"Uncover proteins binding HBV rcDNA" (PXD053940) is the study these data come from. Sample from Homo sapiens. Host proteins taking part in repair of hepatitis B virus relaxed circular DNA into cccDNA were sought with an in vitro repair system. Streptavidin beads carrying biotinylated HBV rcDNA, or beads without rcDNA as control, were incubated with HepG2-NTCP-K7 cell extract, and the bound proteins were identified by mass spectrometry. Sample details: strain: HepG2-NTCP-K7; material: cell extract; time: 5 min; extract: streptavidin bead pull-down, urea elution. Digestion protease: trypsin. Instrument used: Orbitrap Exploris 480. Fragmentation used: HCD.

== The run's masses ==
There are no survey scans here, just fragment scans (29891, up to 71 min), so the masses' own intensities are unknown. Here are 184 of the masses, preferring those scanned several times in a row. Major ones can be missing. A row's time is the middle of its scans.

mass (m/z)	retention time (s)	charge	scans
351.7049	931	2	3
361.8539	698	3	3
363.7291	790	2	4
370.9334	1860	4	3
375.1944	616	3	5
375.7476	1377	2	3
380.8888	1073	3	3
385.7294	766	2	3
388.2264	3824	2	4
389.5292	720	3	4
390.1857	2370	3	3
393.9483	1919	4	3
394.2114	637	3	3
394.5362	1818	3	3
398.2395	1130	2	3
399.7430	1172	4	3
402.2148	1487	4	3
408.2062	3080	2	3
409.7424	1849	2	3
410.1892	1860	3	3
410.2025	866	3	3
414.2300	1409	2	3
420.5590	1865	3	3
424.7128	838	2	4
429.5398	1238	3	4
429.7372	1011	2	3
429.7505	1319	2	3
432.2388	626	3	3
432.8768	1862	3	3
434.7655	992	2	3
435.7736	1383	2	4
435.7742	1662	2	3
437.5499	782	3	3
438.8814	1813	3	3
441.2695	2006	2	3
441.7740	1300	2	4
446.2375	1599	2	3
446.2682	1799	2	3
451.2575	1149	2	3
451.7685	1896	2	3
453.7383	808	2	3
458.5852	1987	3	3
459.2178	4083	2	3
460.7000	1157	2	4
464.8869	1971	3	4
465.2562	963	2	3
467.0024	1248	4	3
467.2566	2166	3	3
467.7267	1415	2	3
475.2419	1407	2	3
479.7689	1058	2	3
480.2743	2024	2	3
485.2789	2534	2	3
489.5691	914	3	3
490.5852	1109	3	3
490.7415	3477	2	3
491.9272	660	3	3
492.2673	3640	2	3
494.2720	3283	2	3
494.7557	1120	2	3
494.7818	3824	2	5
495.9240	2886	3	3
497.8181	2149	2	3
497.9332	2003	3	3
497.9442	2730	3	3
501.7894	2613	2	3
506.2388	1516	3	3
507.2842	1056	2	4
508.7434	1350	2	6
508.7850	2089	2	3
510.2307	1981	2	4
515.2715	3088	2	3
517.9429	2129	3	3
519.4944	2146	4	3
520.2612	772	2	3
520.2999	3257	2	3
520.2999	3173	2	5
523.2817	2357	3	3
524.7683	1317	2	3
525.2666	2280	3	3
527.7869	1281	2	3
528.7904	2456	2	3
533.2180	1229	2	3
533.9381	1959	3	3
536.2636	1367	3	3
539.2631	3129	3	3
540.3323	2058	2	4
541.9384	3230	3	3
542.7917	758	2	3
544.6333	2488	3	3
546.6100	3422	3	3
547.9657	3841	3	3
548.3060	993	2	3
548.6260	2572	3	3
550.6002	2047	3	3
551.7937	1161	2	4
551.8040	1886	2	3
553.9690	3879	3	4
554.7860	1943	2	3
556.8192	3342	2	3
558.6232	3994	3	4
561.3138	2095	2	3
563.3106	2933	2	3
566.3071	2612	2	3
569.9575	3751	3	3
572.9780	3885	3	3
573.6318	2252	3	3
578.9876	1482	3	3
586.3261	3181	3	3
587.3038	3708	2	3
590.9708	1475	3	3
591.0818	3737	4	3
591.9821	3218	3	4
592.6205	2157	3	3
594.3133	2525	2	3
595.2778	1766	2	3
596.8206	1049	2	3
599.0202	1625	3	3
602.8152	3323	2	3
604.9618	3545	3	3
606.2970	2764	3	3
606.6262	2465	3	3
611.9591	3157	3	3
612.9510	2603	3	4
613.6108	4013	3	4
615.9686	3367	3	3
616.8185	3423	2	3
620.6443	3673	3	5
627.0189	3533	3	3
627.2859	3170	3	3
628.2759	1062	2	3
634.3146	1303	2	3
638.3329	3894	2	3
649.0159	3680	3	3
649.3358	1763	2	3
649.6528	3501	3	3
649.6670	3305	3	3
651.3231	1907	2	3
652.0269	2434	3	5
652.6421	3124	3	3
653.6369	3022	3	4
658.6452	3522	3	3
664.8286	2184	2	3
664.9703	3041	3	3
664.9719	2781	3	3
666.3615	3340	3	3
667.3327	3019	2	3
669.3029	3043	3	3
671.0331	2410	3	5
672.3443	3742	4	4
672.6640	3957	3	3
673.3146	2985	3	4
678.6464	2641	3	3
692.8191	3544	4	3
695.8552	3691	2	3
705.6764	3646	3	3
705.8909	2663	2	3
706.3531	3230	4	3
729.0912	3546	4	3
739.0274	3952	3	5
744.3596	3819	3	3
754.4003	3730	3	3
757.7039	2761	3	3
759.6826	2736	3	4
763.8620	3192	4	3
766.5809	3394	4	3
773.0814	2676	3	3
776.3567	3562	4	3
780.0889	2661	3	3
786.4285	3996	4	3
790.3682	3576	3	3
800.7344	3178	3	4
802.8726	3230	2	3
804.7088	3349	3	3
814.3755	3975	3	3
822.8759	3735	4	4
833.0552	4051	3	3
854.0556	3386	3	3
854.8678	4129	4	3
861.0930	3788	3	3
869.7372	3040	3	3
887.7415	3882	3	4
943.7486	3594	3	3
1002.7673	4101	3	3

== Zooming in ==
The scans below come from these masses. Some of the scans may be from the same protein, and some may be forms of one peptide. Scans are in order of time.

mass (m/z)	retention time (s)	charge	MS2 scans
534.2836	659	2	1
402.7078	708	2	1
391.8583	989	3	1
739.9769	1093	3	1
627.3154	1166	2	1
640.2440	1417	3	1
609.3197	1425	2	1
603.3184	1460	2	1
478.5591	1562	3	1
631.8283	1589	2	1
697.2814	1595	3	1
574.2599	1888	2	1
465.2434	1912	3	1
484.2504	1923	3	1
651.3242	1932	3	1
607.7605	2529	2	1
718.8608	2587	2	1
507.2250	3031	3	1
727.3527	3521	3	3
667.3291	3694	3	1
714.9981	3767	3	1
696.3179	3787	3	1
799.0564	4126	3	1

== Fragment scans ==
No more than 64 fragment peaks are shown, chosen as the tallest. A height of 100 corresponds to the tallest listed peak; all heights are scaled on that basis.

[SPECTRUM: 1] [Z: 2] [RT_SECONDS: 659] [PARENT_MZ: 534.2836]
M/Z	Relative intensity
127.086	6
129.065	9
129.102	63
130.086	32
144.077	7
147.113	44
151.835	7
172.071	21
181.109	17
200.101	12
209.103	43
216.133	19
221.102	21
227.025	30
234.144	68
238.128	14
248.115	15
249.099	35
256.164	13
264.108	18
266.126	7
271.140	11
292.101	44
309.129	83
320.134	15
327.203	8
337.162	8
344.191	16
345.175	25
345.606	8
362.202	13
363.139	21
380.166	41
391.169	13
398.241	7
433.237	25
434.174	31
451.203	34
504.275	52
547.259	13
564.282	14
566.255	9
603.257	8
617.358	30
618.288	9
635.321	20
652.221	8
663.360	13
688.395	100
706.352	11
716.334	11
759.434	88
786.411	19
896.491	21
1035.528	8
Shortlist:
1) [Carbamyl]-QHAALAAQSK	strong
Source protein: Actin-binding LIM protein 1 (ABLIM1, O14639)
Peak identities:
129.102 → y1-H2O
130.086 → y1-NH3
144.077 → a1
147.113 → y1
172.071 → b1
181.109 → int. HA-CO
200.101 → int. AQ
209.103 → int. HA
216.133 → y2-H2O
234.144 → y2
256.164 → int. AAL
271.140 → int. AAQ
292.101 → b2-NH3
309.129 → b2
327.203 → int. AALA
344.191 → y3-H2O
345.175 → y3-NH3
362.202 → y3
363.139 → b3-NH3
380.166 → b3
433.237 → y4
434.174 → b4-NH3
451.203 → b4
504.275 → y5
547.259 → b5-NH3
564.282 → b5
617.358 → y6
635.321 → b6
688.395 → y7
759.434 → y8
896.491 → y9

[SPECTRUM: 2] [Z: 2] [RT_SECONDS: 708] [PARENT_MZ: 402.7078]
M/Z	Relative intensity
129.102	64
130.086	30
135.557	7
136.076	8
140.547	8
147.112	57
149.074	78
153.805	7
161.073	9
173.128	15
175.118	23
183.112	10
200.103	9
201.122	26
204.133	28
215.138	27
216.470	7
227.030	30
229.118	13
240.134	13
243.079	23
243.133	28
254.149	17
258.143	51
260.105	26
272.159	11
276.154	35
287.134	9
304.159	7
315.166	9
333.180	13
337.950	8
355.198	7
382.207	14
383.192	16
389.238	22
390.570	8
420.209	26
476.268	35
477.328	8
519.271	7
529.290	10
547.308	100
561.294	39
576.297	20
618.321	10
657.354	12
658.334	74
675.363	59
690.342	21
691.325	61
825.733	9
Shortlist:
1) IDGVSEGK	very strong
Source protein: Bifunctional 3'-5' exonuclease/ATP-dependent helicase WRN (WRN, Q14191)
Peak identities:
129.102 → y1-H2O
130.086 → y1-NH3
147.112 → y1
201.122 → a2
204.133 → y2
229.118 → b2
258.143 → a3
315.166 → y3-H2O
333.180 → y3
420.209 → y4
519.271 → y5
576.297 → y6
691.325 → y7
Probable second peptide in the scan: MQASIEK (2+, m/z 403.71): b2 260.105, y2 276.154, y3 389.238, y4 476.268, y5 547.308, y6 675.363

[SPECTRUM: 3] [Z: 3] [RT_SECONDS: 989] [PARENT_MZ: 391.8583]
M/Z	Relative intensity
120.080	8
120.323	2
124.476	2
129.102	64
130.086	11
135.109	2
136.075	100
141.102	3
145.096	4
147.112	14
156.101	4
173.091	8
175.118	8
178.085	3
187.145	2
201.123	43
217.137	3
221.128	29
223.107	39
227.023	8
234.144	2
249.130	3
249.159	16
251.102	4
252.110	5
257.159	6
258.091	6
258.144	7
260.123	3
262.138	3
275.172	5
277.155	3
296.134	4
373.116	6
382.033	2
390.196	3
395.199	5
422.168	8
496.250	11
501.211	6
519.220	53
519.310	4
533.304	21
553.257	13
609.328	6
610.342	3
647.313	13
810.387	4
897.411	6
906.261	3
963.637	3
Shortlist:
1) LYSYKPC[Carbamidomethyl]DK	very strong
Source protein: Bifunctional 3'-5' exonuclease/ATP-dependent helicase WRN (WRN, Q14191)
Peak identities:
129.102 → y1-H2O
130.086 → y1-NH3
136.075 → imm. Y
147.112 → y1
249.159 → a2
262.138 → y2
277.155 → b2
373.116 → int. PC[Carbamidomethyl]D
422.168 → y3
501.211 → y4-H2O
519.220 → y4
647.313 → y5
810.387 → y6
897.411 → y7

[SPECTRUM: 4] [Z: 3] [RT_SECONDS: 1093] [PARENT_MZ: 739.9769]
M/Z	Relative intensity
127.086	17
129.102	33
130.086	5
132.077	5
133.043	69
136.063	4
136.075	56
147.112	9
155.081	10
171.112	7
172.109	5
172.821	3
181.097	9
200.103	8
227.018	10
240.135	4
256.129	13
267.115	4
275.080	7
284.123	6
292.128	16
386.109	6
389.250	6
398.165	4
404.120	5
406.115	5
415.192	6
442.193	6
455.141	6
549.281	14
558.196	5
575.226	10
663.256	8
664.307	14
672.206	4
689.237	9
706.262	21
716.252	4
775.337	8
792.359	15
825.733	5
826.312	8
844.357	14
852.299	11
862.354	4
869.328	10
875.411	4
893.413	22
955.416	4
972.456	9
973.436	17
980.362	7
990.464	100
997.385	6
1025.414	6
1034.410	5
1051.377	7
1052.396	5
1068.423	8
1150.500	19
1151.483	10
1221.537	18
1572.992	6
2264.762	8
Shortlist:
1) [Carbamyl]-KENC[Carbamidomethyl]MYQAC[Carbamidomethyl]PTQDC[Carbamidomethyl]NKK	strong
Source protein: Replication protein A 70 kDa DNA-binding subunit (RPA1, P27694)
Peak identities:
129.102 → y1-H2O
130.086 → y1-NH3
133.043 → imm. C(cam)
136.075 → imm. Y
147.112 → y1
172.109 → b1
200.103 → int. QA
275.080 → int. NC[Carbamidomethyl]
284.123 → b2-NH3
292.128 → int. YQ
386.109 → int. ENC[Carbamidomethyl]-H2O
389.250 → y3
398.165 → b3-NH3
404.120 → int. ENC[Carbamidomethyl]
415.192 → b3
442.193 → int. PTQD
455.141 → int. C[Carbamidomethyl]MY
549.281 → y4
558.196 → b4-NH3
575.226 → b4
663.256 → b10++
664.307 → y5
689.237 → b5-NH3
706.262 → b5
775.337 → y6-NH3
792.359 → y6
826.312 → b13-H2O++
852.299 → b6-NH3
869.328 → b6
893.413 → y7
972.456 → y8-H2O
973.436 → y8-NH3
980.362 → b7-NH3
990.464 → y8
997.385 → b7
1068.423 → b8
1150.500 → y9
1221.537 → y10

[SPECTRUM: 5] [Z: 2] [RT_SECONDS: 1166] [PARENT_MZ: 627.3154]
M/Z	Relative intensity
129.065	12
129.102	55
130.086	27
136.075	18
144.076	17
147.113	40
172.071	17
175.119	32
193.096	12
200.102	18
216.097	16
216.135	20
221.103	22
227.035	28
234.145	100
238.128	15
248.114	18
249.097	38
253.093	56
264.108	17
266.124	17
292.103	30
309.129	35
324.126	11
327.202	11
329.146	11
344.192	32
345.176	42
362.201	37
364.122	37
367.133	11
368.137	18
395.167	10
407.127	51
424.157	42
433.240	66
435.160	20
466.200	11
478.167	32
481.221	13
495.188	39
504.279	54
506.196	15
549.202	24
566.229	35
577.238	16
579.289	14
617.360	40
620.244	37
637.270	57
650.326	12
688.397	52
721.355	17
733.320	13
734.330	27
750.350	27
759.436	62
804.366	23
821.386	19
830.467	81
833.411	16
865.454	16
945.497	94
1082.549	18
Shortlist:
1) [Carbamyl]-QHDAAALAAQSK	strong
Source protein: a variant or close relative of Actin-binding LIM protein 1 (ABLIM1, O14639)
Peak identities:
129.102 → y1-H2O
130.086 → y1-NH3
144.076 → a1
147.113 → y1
172.071 → b1
200.102 → int. AQ
216.097 → int. QS
216.135 → y2-H2O
234.145 → y2
253.093 → int. HD
292.103 → b2-NH3
309.129 → b2
327.202 → int. AAAL
329.146 → int. DAAA
344.192 → y3-H2O
345.176 → y3-NH3
362.201 → y3
395.167 → int. HDAA
407.127 → b3-NH3
424.157 → b3
433.240 → y4
478.167 → b4-NH3
495.188 → b4
504.279 → y5
549.202 → b5-NH3
566.229 → b5
617.360 → y6
620.244 → b6-NH3
637.270 → b6
688.397 → y7
733.320 → b7-NH3
750.350 → b7
759.436 → y8
804.366 → b8-NH3
821.386 → b8
830.467 → y9
945.497 → y10
1082.549 → y11

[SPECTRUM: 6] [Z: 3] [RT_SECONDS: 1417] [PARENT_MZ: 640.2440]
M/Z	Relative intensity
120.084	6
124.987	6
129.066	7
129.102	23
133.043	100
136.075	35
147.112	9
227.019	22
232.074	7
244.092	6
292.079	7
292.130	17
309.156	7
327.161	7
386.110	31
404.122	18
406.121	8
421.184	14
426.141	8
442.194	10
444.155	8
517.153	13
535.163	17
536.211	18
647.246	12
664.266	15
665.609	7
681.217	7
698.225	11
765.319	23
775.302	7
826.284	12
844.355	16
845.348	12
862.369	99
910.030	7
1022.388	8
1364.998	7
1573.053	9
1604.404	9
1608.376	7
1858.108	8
Shortlist:
1) ENC[Carbamidomethyl]MYQAC[Carbamidomethyl]PTQDC[Carbamidomethyl]NK	very strong
Source protein: Replication protein A 70 kDa DNA-binding subunit (RPA1, P27694)
Peak identities:
129.102 → y1-H2O
133.043 → imm. C(cam)
136.075 → imm. Y
147.112 → y1
232.074 → int. AC[Carbamidomethyl]
244.092 → b2
292.079 → int. C[Carbamidomethyl]M
292.130 → int. YQ
386.110 → b3-H2O
404.122 → b3
406.121 → int. NC[Carbamidomethyl]M
421.184 → y3
442.194 → int. PTQD
517.153 → b4-H2O
535.163 → b4
536.211 → y4
647.246 → y5-NH3
664.266 → y5
698.225 → b5
765.319 → y6
826.284 → b6
844.355 → y7-H2O
845.348 → y7-NH3
862.369 → y7
1022.388 → y8

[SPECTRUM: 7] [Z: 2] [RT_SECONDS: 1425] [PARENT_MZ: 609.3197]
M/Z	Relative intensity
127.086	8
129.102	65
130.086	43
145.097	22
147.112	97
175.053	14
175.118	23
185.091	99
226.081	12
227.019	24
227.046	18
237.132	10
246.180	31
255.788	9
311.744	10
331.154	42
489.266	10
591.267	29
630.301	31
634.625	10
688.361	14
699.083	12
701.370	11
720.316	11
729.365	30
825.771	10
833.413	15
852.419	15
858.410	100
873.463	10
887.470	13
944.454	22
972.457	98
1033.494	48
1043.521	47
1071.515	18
Shortlist:
1) [Carbamyl]-MRPTTVENVK	strong
Source protein: Bifunctional 3'-5' exonuclease/ATP-dependent helicase WRN (WRN, Q14191)
Peak identities:
129.102 → y1-H2O
130.086 → y1-NH3
147.112 → y1
175.053 → b1
246.180 → y2
331.154 → b2
489.266 → y4
630.301 → b5
701.370 → a6
729.365 → b6
858.410 → b7
887.470 → y8
944.454 → a8
972.457 → b8
1043.521 → a9
1071.515 → b9

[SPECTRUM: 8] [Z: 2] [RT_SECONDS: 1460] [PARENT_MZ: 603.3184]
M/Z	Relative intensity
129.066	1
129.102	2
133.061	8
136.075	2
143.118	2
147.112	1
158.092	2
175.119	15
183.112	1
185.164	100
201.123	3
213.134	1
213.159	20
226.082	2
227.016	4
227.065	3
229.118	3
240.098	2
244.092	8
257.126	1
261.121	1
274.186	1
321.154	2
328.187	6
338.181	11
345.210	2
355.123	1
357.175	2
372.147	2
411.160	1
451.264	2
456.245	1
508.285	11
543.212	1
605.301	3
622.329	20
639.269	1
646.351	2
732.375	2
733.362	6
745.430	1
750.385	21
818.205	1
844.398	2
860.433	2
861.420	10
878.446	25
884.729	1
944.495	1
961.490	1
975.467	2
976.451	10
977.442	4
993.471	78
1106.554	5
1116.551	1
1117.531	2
Shortlist:
1) VIDQQNGLYR	very strong
Source protein: Replication protein A 70 kDa DNA-binding subunit (RPA1, P27694)
Peak identities:
136.075 → imm. Y
158.092 → y1-NH3
175.119 → y1
185.164 → a2
201.123 → int. ID-CO
213.159 → b2
229.118 → int. ID
244.092 → int. DQ
257.126 → int. QQ
321.154 → y2-NH3
328.187 → b3
338.181 → y2
357.175 → int. IDQ
372.147 → int. DQQ
451.264 → y3
456.245 → b4
508.285 → y4
605.301 → y5-NH3
622.329 → y5
733.362 → y6-NH3
750.385 → y6
861.420 → y7-NH3
878.446 → y7
975.467 → y8-H2O
976.451 → y8-NH3
993.471 → y8
1106.554 → y9

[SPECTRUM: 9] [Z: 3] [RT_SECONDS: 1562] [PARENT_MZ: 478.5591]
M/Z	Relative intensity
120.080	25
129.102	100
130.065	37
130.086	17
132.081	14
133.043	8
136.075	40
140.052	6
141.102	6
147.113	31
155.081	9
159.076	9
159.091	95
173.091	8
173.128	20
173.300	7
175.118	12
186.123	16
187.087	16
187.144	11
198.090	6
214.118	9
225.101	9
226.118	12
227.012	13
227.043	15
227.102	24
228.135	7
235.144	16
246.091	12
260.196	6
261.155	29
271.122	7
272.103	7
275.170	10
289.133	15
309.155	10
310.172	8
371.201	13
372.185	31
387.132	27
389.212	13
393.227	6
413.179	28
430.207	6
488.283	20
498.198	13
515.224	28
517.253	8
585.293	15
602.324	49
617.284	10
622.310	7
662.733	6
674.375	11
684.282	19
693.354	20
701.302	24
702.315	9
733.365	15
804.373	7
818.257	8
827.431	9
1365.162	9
Shortlist:
1) KC[Carbamidomethyl]PEWMNVQNK	very strong
Source protein: Bifunctional 3'-5' exonuclease/ATP-dependent helicase WRN (WRN, Q14191)
Peak identities:
129.102 → y1-H2O
130.086 → y1-NH3
133.043 → imm. C(cam)
147.113 → y1
159.091 → imm. W
261.155 → y2
271.122 → b2-H2O
272.103 → b2-NH3
289.133 → b2
371.201 → y3-H2O
372.185 → y3-NH3
387.132 → int. C[Carbamidomethyl]PE
389.212 → y3
413.179 → int. PEW
488.283 → y4
498.198 → b4-NH3
515.224 → b4
585.293 → y5-NH3
602.324 → y5
684.282 → b5-NH3
701.302 → b5
733.365 → y6

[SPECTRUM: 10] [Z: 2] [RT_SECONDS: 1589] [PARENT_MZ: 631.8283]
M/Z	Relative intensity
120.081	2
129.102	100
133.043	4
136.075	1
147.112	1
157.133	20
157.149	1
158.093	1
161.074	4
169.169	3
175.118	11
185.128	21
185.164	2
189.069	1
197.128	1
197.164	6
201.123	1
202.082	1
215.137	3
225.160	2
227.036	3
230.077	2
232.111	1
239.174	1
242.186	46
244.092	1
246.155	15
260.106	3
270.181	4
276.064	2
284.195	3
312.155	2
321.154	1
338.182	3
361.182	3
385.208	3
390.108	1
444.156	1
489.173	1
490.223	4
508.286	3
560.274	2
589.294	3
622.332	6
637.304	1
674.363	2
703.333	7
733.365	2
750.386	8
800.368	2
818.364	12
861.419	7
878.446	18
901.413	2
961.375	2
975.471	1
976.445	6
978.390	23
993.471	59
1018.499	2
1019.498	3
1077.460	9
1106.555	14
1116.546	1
Relative to scan 8, the neutral mass is about 57.02 Da heavier. Recurring here: that scan's y1, y2, y4, y5, y6, y7, y8 and y9. Shifted by that mass: scan 8's b2 to 270.181, b3 to 385.208.
Shortlist:
1) [Carbamidomethyl]-VIDQQNGLYR	moderate
Source protein: Replication protein A 70 kDa DNA-binding subunit (RPA1, P27694), if the peptide is right
Peak identities:
129.102 → a1
136.075 → imm. Y
158.093 → y1-NH3
175.118 → y1
242.186 → a2
244.092 → int. DQ
270.181 → b2
321.154 → y2-NH3
338.182 → y2
385.208 → b3
508.286 → y4
622.332 → y5
733.365 → y6-NH3
750.386 → y6
861.419 → y7-NH3
878.446 → y7
975.471 → y8-H2O
976.445 → y8-NH3
993.471 → y8
1106.555 → y9

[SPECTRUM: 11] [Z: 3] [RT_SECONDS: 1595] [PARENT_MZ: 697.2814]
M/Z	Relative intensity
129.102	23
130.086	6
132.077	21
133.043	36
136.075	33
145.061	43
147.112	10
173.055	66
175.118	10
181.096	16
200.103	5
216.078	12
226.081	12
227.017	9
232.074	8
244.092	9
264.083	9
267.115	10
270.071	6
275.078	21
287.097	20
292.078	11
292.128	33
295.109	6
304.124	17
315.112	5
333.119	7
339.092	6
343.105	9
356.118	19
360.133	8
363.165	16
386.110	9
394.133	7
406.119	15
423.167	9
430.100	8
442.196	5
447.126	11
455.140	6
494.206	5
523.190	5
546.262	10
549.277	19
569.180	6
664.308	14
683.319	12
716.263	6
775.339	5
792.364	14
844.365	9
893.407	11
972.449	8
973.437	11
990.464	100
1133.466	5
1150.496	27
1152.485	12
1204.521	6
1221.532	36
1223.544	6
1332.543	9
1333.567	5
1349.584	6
Against scan 4, the neutral mass is about 128.09 Da lighter. The peaks in common include that scan's y1, y4, y5, y6, y7, y8, y9 and y10.
Shortlist:
1) [Carbamyl]-ENC[Carbamidomethyl]MYQAC[Carbamidomethyl]PTQDC[Carbamidomethyl]NKK	strong
Source protein: Replication protein A 70 kDa DNA-binding subunit (RPA1, P27694)
Peak identities:
129.102 → y1-H2O
130.086 → y1-NH3
133.043 → imm. C(cam)
136.075 → imm. Y
145.061 → a1
147.112 → y1
173.055 → b1
200.103 → int. QA
232.074 → int. AC[Carbamidomethyl]
244.092 → int. QD
264.083 → int. C[Carbamidomethyl]M-CO
267.115 → int. MY-CO
270.071 → b2-NH3
275.078 → int. NC[Carbamidomethyl]
287.097 → b2
292.078 → int. C[Carbamidomethyl]M
292.128 → int. YQ
295.109 → int. MY
360.133 → int. QAC[Carbamidomethyl]
363.165 → int. YQA
406.119 → int. NC[Carbamidomethyl]M
423.167 → int. MYQ
430.100 → b3-NH3
447.126 → b3
455.140 → int. C[Carbamidomethyl]MY
494.206 → int. MYQA
549.277 → y4
569.180 → int. NC[Carbamidomethyl]MY
664.308 → y5
716.263 → int. PTQDC[Carbamidomethyl]N
775.339 → y6-NH3
792.364 → y6
893.407 → y7
972.449 → y8-H2O
973.437 → y8-NH3
990.464 → y8
1133.466 → y9-NH3
1150.496 → y9
1204.521 → y10-NH3
1221.532 → y10
1332.543 → y11-NH3
1349.584 → y11

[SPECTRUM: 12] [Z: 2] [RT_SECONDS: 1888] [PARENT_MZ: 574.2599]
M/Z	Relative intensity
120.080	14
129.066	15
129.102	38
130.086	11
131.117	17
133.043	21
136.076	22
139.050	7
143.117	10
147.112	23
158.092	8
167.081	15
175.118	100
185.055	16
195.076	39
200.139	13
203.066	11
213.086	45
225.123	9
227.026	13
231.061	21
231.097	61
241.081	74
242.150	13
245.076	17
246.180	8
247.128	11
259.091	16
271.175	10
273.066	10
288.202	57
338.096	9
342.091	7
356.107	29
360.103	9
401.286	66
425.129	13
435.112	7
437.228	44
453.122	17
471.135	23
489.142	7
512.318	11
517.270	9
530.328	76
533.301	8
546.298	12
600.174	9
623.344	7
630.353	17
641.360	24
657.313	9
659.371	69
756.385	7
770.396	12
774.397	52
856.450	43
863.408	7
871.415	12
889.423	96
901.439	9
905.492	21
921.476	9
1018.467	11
Shortlist:
1) EEDDEELLR	very strong
Source protein: Actin-binding LIM protein 1 (ABLIM1, O14639)
Peak identities:
158.092 → y1-NH3
175.118 → y1
203.066 → int. DD-CO
231.061 → int. DD
231.097 → a2
241.081 → b2-H2O
245.076 → int. ED
259.091 → b2
271.175 → y2-NH3
288.202 → y2
342.091 → int. EDD-H2O
356.107 → b3-H2O
360.103 → int. EDD
401.286 → y3
471.135 → b4-H2O
489.142 → b4
512.318 → y4-H2O
530.328 → y4
600.174 → b5-H2O
641.360 → y5-H2O
659.371 → y5
756.385 → y6-H2O
774.397 → y6
871.415 → y7-H2O
889.423 → y7
1018.467 → y8

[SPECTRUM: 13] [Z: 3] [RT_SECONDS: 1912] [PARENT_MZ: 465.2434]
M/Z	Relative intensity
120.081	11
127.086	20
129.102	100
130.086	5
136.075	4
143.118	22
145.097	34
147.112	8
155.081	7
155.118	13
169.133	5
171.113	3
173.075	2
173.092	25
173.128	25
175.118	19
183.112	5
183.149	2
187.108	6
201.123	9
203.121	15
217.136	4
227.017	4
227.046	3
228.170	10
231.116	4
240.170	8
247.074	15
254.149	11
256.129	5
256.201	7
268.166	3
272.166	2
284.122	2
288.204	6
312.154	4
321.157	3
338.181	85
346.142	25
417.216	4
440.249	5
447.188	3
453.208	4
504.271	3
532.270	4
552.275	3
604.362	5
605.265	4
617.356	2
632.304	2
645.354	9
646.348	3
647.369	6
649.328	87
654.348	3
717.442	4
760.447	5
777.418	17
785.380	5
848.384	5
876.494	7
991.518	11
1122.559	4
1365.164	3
Shortlist:
1) ATVMDVKPVDYR	very strong
Source protein: Replication protein A 70 kDa DNA-binding subunit (RPA1, P27694)
Peak identities:
136.075 → imm. Y
145.097 → a2
155.081 → b2-H2O
173.092 → b2
173.128 → int. TV-CO
175.118 → y1
183.112 → int. TV-H2O
201.123 → int. TV
203.121 → int. VM-CO
228.170 → int. VK
231.116 → int. VM
247.074 → int. MD
254.149 → b3-H2O
312.154 → int. PVD
321.157 → y2-NH3
338.181 → y2
346.142 → int. VMD
440.249 → int. DVKP
447.188 → int. TVMD
453.208 → y3
552.275 → y4
632.304 → y5-NH3
649.328 → y5
777.418 → y6
876.494 → y7
991.518 → y8
1122.559 → y9

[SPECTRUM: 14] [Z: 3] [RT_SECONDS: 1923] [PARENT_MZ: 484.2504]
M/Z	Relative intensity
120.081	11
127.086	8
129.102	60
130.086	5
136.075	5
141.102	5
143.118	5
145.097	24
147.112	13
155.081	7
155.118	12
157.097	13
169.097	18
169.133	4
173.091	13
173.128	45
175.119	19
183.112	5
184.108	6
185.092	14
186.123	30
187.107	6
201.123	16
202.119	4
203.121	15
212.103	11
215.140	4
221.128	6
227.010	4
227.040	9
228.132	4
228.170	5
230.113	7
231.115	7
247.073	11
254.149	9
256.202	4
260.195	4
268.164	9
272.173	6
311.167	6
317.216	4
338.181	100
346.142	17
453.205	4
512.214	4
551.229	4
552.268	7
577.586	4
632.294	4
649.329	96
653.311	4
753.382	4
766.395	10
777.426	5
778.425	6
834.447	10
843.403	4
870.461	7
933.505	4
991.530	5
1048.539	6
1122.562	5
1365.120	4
Shortlist:
1) ATVMDVK[Carbamidomethyl]PVDYR	weak
2) [Carbamidomethyl]-ATVMDVKPVDYR	very weak
Same sequence; the site is what is uncertain.
Source protein: Replication protein A 70 kDa DNA-binding subunit (RPA1, P27694), if the peptide is right
Peak identities, taking the likeliest candidate:
136.075 → imm. Y
145.097 → a2
155.081 → b2-H2O
173.091 → b2
175.119 → y1
254.149 → b3-H2O
338.181 → y2
346.142 → int. VMD
453.205 → y3
552.268 → y4
632.294 → y5-NH3
649.329 → y5
834.447 → y6
933.505 → y7
1048.539 → y8

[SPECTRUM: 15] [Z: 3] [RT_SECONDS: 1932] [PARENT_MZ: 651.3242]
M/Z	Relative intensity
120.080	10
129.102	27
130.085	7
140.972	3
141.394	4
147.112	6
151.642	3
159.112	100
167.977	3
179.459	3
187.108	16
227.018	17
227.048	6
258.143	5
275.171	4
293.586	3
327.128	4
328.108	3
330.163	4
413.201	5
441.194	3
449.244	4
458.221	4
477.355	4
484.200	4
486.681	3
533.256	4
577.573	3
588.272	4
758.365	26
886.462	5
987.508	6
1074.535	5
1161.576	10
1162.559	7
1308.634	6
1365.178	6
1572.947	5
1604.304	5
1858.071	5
Shortlist:
1) SVQTDLFSSTKPQEEQK	very strong
Source protein: Bifunctional 3'-5' exonuclease/ATP-dependent helicase WRN (WRN, Q14191)
Peak identities:
120.080 → imm. F
129.102 → y1-H2O
130.085 → y1-NH3
147.112 → y1
159.112 → a2
187.108 → b2
258.143 → y2-NH3
275.171 → y2
330.163 → int. TDL
458.221 → int. QTDL
484.200 → int. PQEE
533.256 → y4
758.365 → y6
886.462 → y7
987.508 → y8
1074.535 → y9
1161.576 → y10
1308.634 → y11

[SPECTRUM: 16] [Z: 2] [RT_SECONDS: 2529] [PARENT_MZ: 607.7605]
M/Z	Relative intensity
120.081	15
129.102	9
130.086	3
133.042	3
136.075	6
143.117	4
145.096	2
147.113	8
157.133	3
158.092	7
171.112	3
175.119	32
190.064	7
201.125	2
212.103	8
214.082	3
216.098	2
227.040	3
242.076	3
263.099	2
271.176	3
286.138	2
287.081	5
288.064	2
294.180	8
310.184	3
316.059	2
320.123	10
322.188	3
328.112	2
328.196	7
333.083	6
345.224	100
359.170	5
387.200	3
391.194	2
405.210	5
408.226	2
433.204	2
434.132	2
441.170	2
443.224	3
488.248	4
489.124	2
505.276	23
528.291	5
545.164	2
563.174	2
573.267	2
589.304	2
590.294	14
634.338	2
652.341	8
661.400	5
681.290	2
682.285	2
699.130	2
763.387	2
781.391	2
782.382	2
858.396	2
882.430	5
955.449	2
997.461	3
Shortlist:
1) [Carbamidomethyl]-C[Carbamidomethyl]DTEFPNFK	strong
Source protein: Replication protein A 70 kDa DNA-binding subunit (RPA1, P27694)
Peak identities:
120.081 → imm. F
129.102 → y1-H2O
130.086 → y1-NH3
133.042 → imm. C(cam)
147.113 → y1
190.064 → a1
294.180 → y2
333.083 → b2
359.170 → int. FPN
391.194 → y6++
408.226 → y3
433.204 → y7-NH3++
434.132 → b3
488.248 → y4-NH3
505.276 → y4
545.164 → b4-H2O
563.174 → b4
652.341 → y5
763.387 → y6-H2O
781.391 → y6
882.430 → y7
997.461 → y8

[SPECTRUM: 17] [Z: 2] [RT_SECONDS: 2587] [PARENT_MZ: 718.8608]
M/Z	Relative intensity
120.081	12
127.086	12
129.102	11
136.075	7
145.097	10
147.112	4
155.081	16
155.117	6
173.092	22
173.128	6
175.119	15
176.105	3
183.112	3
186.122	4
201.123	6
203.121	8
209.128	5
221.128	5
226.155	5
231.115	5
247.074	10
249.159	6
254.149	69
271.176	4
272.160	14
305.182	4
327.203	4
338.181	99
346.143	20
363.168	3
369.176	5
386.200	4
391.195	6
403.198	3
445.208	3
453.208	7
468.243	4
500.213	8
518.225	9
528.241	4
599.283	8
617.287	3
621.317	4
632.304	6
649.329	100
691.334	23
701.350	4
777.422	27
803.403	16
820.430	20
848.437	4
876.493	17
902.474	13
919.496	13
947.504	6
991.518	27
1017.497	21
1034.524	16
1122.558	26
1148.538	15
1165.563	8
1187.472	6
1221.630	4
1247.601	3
Against scan 13, this peptide measures about 43.00 Da heavier. Shared peaks include scan 13's b2, y1, y2, y3 and y5. Shifted by that mass: that scan's y6 to 820.430, y7 to 919.496, y8 to 1034.524, y9 to 1165.563.
Shortlist:
1) ATVMDVK[Carbamyl]PVDYR	strong
Source protein: Replication protein A 70 kDa DNA-binding subunit (RPA1, P27694)
Peak identities:
136.075 → imm. Y
145.097 → a2
155.081 → b2-H2O
173.092 → b2
173.128 → int. TV-CO
175.119 → y1
183.112 → int. TV-H2O
201.123 → int. TV
203.121 → int. VM-CO
231.115 → int. VM
247.074 → int. MD
254.149 → b3-H2O
271.176 → int. VK[Carbamyl]
272.160 → b3
338.181 → y2
346.143 → int. VMD
386.200 → int. DVK[Carbamyl]
403.198 → b4
445.208 → int. VMDV
453.208 → y3
500.213 → b5-H2O
518.225 → b5
599.283 → b6-H2O
632.304 → y5-NH3
649.329 → y5
803.403 → y6-NH3
820.430 → y6
902.474 → y7-NH3
919.496 → y7
1017.497 → y8-NH3
1034.524 → y8
1148.538 → y9-NH3
1165.563 → y9
1247.601 → y10-NH3

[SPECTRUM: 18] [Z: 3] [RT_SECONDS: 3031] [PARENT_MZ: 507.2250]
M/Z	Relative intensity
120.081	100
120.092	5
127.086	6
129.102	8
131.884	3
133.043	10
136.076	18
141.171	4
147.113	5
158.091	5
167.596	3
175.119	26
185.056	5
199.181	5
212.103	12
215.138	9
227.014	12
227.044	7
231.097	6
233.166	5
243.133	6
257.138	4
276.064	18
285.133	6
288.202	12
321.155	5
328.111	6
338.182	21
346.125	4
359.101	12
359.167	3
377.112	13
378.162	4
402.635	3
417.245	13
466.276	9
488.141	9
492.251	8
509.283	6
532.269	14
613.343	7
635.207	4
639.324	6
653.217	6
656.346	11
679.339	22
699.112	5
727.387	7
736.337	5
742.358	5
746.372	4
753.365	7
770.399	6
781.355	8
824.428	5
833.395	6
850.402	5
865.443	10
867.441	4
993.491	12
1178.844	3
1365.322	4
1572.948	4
Shortlist:
1) C[Carbamidomethyl]DTEFPNFK[Carbamyl]YR	strong
Source protein: Replication protein A 70 kDa DNA-binding subunit (RPA1, P27694)
Peak identities:
120.081 → imm. F
133.043 → a1
136.076 → imm. Y
158.091 → y1-NH3
175.119 → y1
212.103 → int. PN
231.097 → int. TE
276.064 → b2
321.155 → y2-NH3
328.111 → int. DTE-H2O
338.182 → y2
346.125 → int. DTE
359.101 → b3-H2O
377.112 → b3
378.162 → int. TEF
488.141 → b4-H2O
492.251 → y3-NH3
509.283 → y3
635.207 → b5-H2O
639.324 → y4-NH3
653.217 → b5
656.346 → y4
753.365 → y5-NH3
770.399 → y5
867.441 → y6

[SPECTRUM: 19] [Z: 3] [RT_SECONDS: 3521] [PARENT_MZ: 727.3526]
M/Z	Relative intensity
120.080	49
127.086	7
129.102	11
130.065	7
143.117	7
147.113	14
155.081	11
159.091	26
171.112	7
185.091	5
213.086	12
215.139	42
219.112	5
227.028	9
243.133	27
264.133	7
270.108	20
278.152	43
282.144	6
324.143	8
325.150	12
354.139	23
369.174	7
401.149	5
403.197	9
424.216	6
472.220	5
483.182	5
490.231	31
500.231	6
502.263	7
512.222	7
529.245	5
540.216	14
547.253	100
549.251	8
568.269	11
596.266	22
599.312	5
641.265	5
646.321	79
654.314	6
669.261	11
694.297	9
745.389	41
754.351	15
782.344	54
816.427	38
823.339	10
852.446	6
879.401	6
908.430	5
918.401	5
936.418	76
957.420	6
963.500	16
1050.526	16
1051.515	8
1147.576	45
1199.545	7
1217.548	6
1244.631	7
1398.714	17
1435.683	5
Shortlist:
1) IETDHWPGPPSFAVVGPDMK	very strong
Source protein: Actin-binding LIM protein 1 (ABLIM1, O14639)
Peak identities:
120.080 → imm. F
127.086 → int. PG-CO
129.102 → y1-H2O
143.117 → int. AV-CO
147.113 → y1
155.081 → int. PG
159.091 → imm. W
171.112 → int. AV
185.091 → int. PS
213.086 → int. PD
215.139 → a2
219.112 → int. FA
243.133 → b2
264.133 → int. PPS-H2O
270.108 → int. GPD
278.152 → y2
282.144 → int. PPS
324.143 → int. HW
354.139 → int. TDH
369.174 → int. VGPD
401.149 → int. GPDM
403.197 → int. PSFA
472.220 → y4-H2O
483.182 → int. ETDH
490.231 → y4
502.263 → int. PSFAV
529.245 → y5-H2O
540.216 → int. TDHW
547.253 → y5
568.269 → a5
596.266 → b5
646.321 → y6
745.389 → y7
754.351 → a6
782.344 → b6
816.427 → y8
879.401 → b7
918.401 → b8-H2O
936.418 → b8
963.500 → y9
1050.526 → y10
1147.576 → y11
1199.545 → b11-H2O
1217.548 → b11
1244.631 → y12
1398.714 → y14

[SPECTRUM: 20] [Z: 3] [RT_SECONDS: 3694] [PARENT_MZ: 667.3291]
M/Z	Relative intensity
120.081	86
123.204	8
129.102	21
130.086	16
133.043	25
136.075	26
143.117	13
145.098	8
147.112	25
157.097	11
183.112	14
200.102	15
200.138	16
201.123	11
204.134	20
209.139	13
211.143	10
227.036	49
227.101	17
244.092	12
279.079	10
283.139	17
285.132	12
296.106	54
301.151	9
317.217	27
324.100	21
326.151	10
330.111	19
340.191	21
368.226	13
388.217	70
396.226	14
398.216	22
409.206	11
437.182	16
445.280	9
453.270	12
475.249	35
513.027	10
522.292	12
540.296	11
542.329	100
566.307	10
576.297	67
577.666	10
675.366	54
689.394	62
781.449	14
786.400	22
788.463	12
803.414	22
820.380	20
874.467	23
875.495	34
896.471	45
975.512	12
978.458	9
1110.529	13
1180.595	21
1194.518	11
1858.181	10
Shortlist:
1) C[Carbamidomethyl]YLFHVSSMSVFPQGLK	very strong
Source protein: Bifunctional 3'-5' exonuclease/ATP-dependent helicase WRN (WRN, Q14191)
Peak identities:
120.081 → imm. F
129.102 → y1-H2O
130.086 → y1-NH3
133.043 → a1
136.075 → imm. Y
147.112 → y1
283.139 → int. PQG
296.106 → a2
317.217 → y3
324.100 → b2
398.216 → int. LFH
437.182 → b3
445.280 → y4
542.329 → y5
689.394 → y6
788.463 → y7
820.380 → b6
875.495 → y8
1180.595 → y11

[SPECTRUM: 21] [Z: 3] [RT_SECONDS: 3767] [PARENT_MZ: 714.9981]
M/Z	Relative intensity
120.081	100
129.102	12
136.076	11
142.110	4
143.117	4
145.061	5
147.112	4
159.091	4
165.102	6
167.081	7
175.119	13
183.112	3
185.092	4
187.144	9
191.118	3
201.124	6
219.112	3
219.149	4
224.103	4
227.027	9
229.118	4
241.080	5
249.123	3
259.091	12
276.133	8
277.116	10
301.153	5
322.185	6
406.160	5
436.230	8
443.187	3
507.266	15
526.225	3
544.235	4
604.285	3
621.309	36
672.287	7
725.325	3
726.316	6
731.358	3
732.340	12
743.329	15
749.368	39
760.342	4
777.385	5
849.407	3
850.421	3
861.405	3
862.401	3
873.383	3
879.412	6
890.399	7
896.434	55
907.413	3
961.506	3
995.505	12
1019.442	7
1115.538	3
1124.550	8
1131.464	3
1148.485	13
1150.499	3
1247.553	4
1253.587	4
Shortlist:
1) [Carbamidomethyl]-DKNEQAFEEVFQNANFR	weak
2) DK[Carbamidomethyl]NEQAFEEVFQNANFR	very weak
Same sequence; the site is what is uncertain.
Source protein: Replication protein A 70 kDa DNA-binding subunit (RPA1, P27694), if the peptide is right
Peak identities, taking the likeliest candidate:
120.081 → imm. F
145.061 → a1
175.119 → y1
191.118 → int. AF-CO
201.124 → int. EV-CO
219.112 → int. AF
229.118 → int. EV
241.080 → int. EE-H2O
249.123 → int. FE-CO
259.091 → int. EE
276.133 → int. FQ
277.116 → int. FE
301.153 → b2
322.185 → y2
406.160 → int. FEE
436.230 → y3
443.187 → int. NEQA
507.266 → y4
526.225 → b4-H2O
544.235 → b4
604.285 → y5-NH3
621.309 → y5
672.287 → b5
725.325 → b6-H2O
732.340 → y6-NH3
743.329 → b6
749.368 → y6
862.401 → a7
879.412 → y7-NH3
890.399 → b7
896.434 → y7
995.505 → y8
1019.442 → b8
1124.550 → y9
1131.464 → b9-NH3
1148.485 → b9
1247.553 → b10
1253.587 → y10

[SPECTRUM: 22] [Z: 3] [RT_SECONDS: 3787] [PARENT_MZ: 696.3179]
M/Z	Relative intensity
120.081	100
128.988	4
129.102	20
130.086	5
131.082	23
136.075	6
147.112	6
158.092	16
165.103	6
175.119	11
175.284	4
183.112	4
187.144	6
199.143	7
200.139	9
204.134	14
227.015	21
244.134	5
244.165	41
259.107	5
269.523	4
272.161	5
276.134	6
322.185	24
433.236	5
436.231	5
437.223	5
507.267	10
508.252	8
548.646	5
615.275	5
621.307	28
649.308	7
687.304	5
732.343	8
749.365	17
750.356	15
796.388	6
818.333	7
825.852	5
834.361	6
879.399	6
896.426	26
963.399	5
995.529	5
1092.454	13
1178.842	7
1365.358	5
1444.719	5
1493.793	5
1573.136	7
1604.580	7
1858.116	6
Shortlist:
1) DKN[Deamidated]EQAFEEVFQNANFR	moderate
Source protein: Replication protein A 70 kDa DNA-binding subunit (RPA1, P27694), if the peptide is right
Peak identities:
120.081 → imm. F
158.092 → y1-NH3
175.119 → y1
276.134 → int. FQ
322.185 → y2
436.231 → y3
507.267 → y4
615.275 → y15+++
621.307 → y5
687.304 → b6
732.343 → y6-NH3
749.365 → y6
834.361 → b7
879.399 → y7-NH3
896.426 → y7
963.399 → b8
1092.454 → b9

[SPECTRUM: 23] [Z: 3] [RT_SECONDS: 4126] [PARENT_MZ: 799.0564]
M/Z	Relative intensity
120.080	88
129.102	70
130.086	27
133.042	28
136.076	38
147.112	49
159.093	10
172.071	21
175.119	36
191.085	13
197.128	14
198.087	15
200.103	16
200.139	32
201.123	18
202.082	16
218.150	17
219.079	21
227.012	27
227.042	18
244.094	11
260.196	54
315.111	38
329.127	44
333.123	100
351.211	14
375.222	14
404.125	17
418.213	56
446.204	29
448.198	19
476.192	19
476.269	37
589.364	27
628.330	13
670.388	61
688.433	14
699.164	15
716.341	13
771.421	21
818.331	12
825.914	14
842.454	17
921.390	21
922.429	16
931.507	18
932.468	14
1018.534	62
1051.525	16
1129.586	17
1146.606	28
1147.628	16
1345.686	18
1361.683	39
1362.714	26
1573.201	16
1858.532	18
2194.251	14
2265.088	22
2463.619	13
Shortlist:
1) MSNIPAC[Carbamidomethyl]FLGSAQSENVLTDIK	very strong
Source protein: Bifunctional 3'-5' exonuclease/ATP-dependent helicase WRN (WRN, Q14191)
Peak identities:
120.080 → imm. F
129.102 → y1-H2O
130.086 → y1-NH3
133.042 → imm. C(cam)
147.112 → y1
191.085 → a2
200.103 → int. AQ
202.082 → int. SN
219.079 → b2
244.094 → int. EN
260.196 → y2
315.111 → b3-H2O
329.127 → int. PAC[Carbamidomethyl]
333.123 → b3
375.222 → y3
418.213 → a4
446.204 → b4
476.192 → int. PAC[Carbamidomethyl]F
476.269 → y4
921.390 → b8
931.507 → y8
1018.534 → y9
1146.606 → y10
1361.683 → y13

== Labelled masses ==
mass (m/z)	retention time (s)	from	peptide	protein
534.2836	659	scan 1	[Carbamyl]-QHAALAAQSK	ABLIM1
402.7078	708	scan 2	IDGVSEGK	WRN
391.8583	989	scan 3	LYSYKPC[Carbamidomethyl]DK	WRN
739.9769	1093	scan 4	[Carbamyl]-KENC[Carbamidomethyl]MYQAC[Carbamidomethyl]PTQDC[Carbamidomethyl]NKK	RPA1
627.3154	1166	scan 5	[Carbamyl]-QHDAAALAAQSK	a variant or close relative of ABLIM1
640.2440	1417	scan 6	ENC[Carbamidomethyl]MYQAC[Carbamidomethyl]PTQDC[Carbamidomethyl]NK	RPA1
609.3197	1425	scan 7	[Carbamyl]-MRPTTVENVK	WRN
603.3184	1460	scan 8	VIDQQNGLYR	RPA1
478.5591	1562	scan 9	KC[Carbamidomethyl]PEWMNVQNK	WRN
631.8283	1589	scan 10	[Carbamidomethyl]-VIDQQNGLYR (uncertain)	RPA1, if the peptide is right
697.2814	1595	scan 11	[Carbamyl]-ENC[Carbamidomethyl]MYQAC[Carbamidomethyl]PTQDC[Carbamidomethyl]NKK	RPA1
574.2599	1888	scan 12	EEDDEELLR	ABLIM1
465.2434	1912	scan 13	ATVMDVKPVDYR	RPA1
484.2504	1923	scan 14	ATVMDVK[Carbamidomethyl]PVDYR (only a guess)	RPA1, if the peptide is right
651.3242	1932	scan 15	SVQTDLFSSTKPQEEQK	WRN
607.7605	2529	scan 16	[Carbamidomethyl]-C[Carbamidomethyl]DTEFPNFK	RPA1
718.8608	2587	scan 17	ATVMDVK[Carbamyl]PVDYR	RPA1
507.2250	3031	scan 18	C[Carbamidomethyl]DTEFPNFK[Carbamyl]YR	RPA1
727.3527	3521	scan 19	IETDHWPGPPSFAVVGPDMK	ABLIM1
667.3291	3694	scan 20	C[Carbamidomethyl]YLFHVSSMSVFPQGLK	WRN
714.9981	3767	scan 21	[Carbamidomethyl]-DKNEQAFEEVFQNANFR (uncertain)	RPA1, if the peptide is right
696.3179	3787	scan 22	DKN[Deamidated]EQAFEEVFQNANFR (uncertain)	RPA1, if the peptide is right
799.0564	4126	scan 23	MSNIPAC[Carbamidomethyl]FLGSAQSENVLTDIK	WRN

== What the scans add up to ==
- Scans 1, 5, 12 and 19: 4 peptides of Actin-binding LIM protein 1 (ABLIM1, O14639) or of its close relatives.
- Scans 2, 3, 7, 9, 15, 20 and 23: 7 peptides of Bifunctional 3'-5' exonuclease/ATP-dependent helicase WRN (WRN, Q14191). These scans cover residues 14-24, 109-125, 611-632, 1109-1117, 1190-1199, 1201-1208 and 1227-1243 of its 1432 residues.
- Scans 4, 6, 8, 11, 13, 16, 17 and 18: 7 peptides of Replication protein A 70 kDa DNA-binding subunit (RPA1, P27694). These scans cover residues 473-499, 503-513 and 589-600 of its 616 residues. Scans 10, 14, 21 and 22 may belong here too.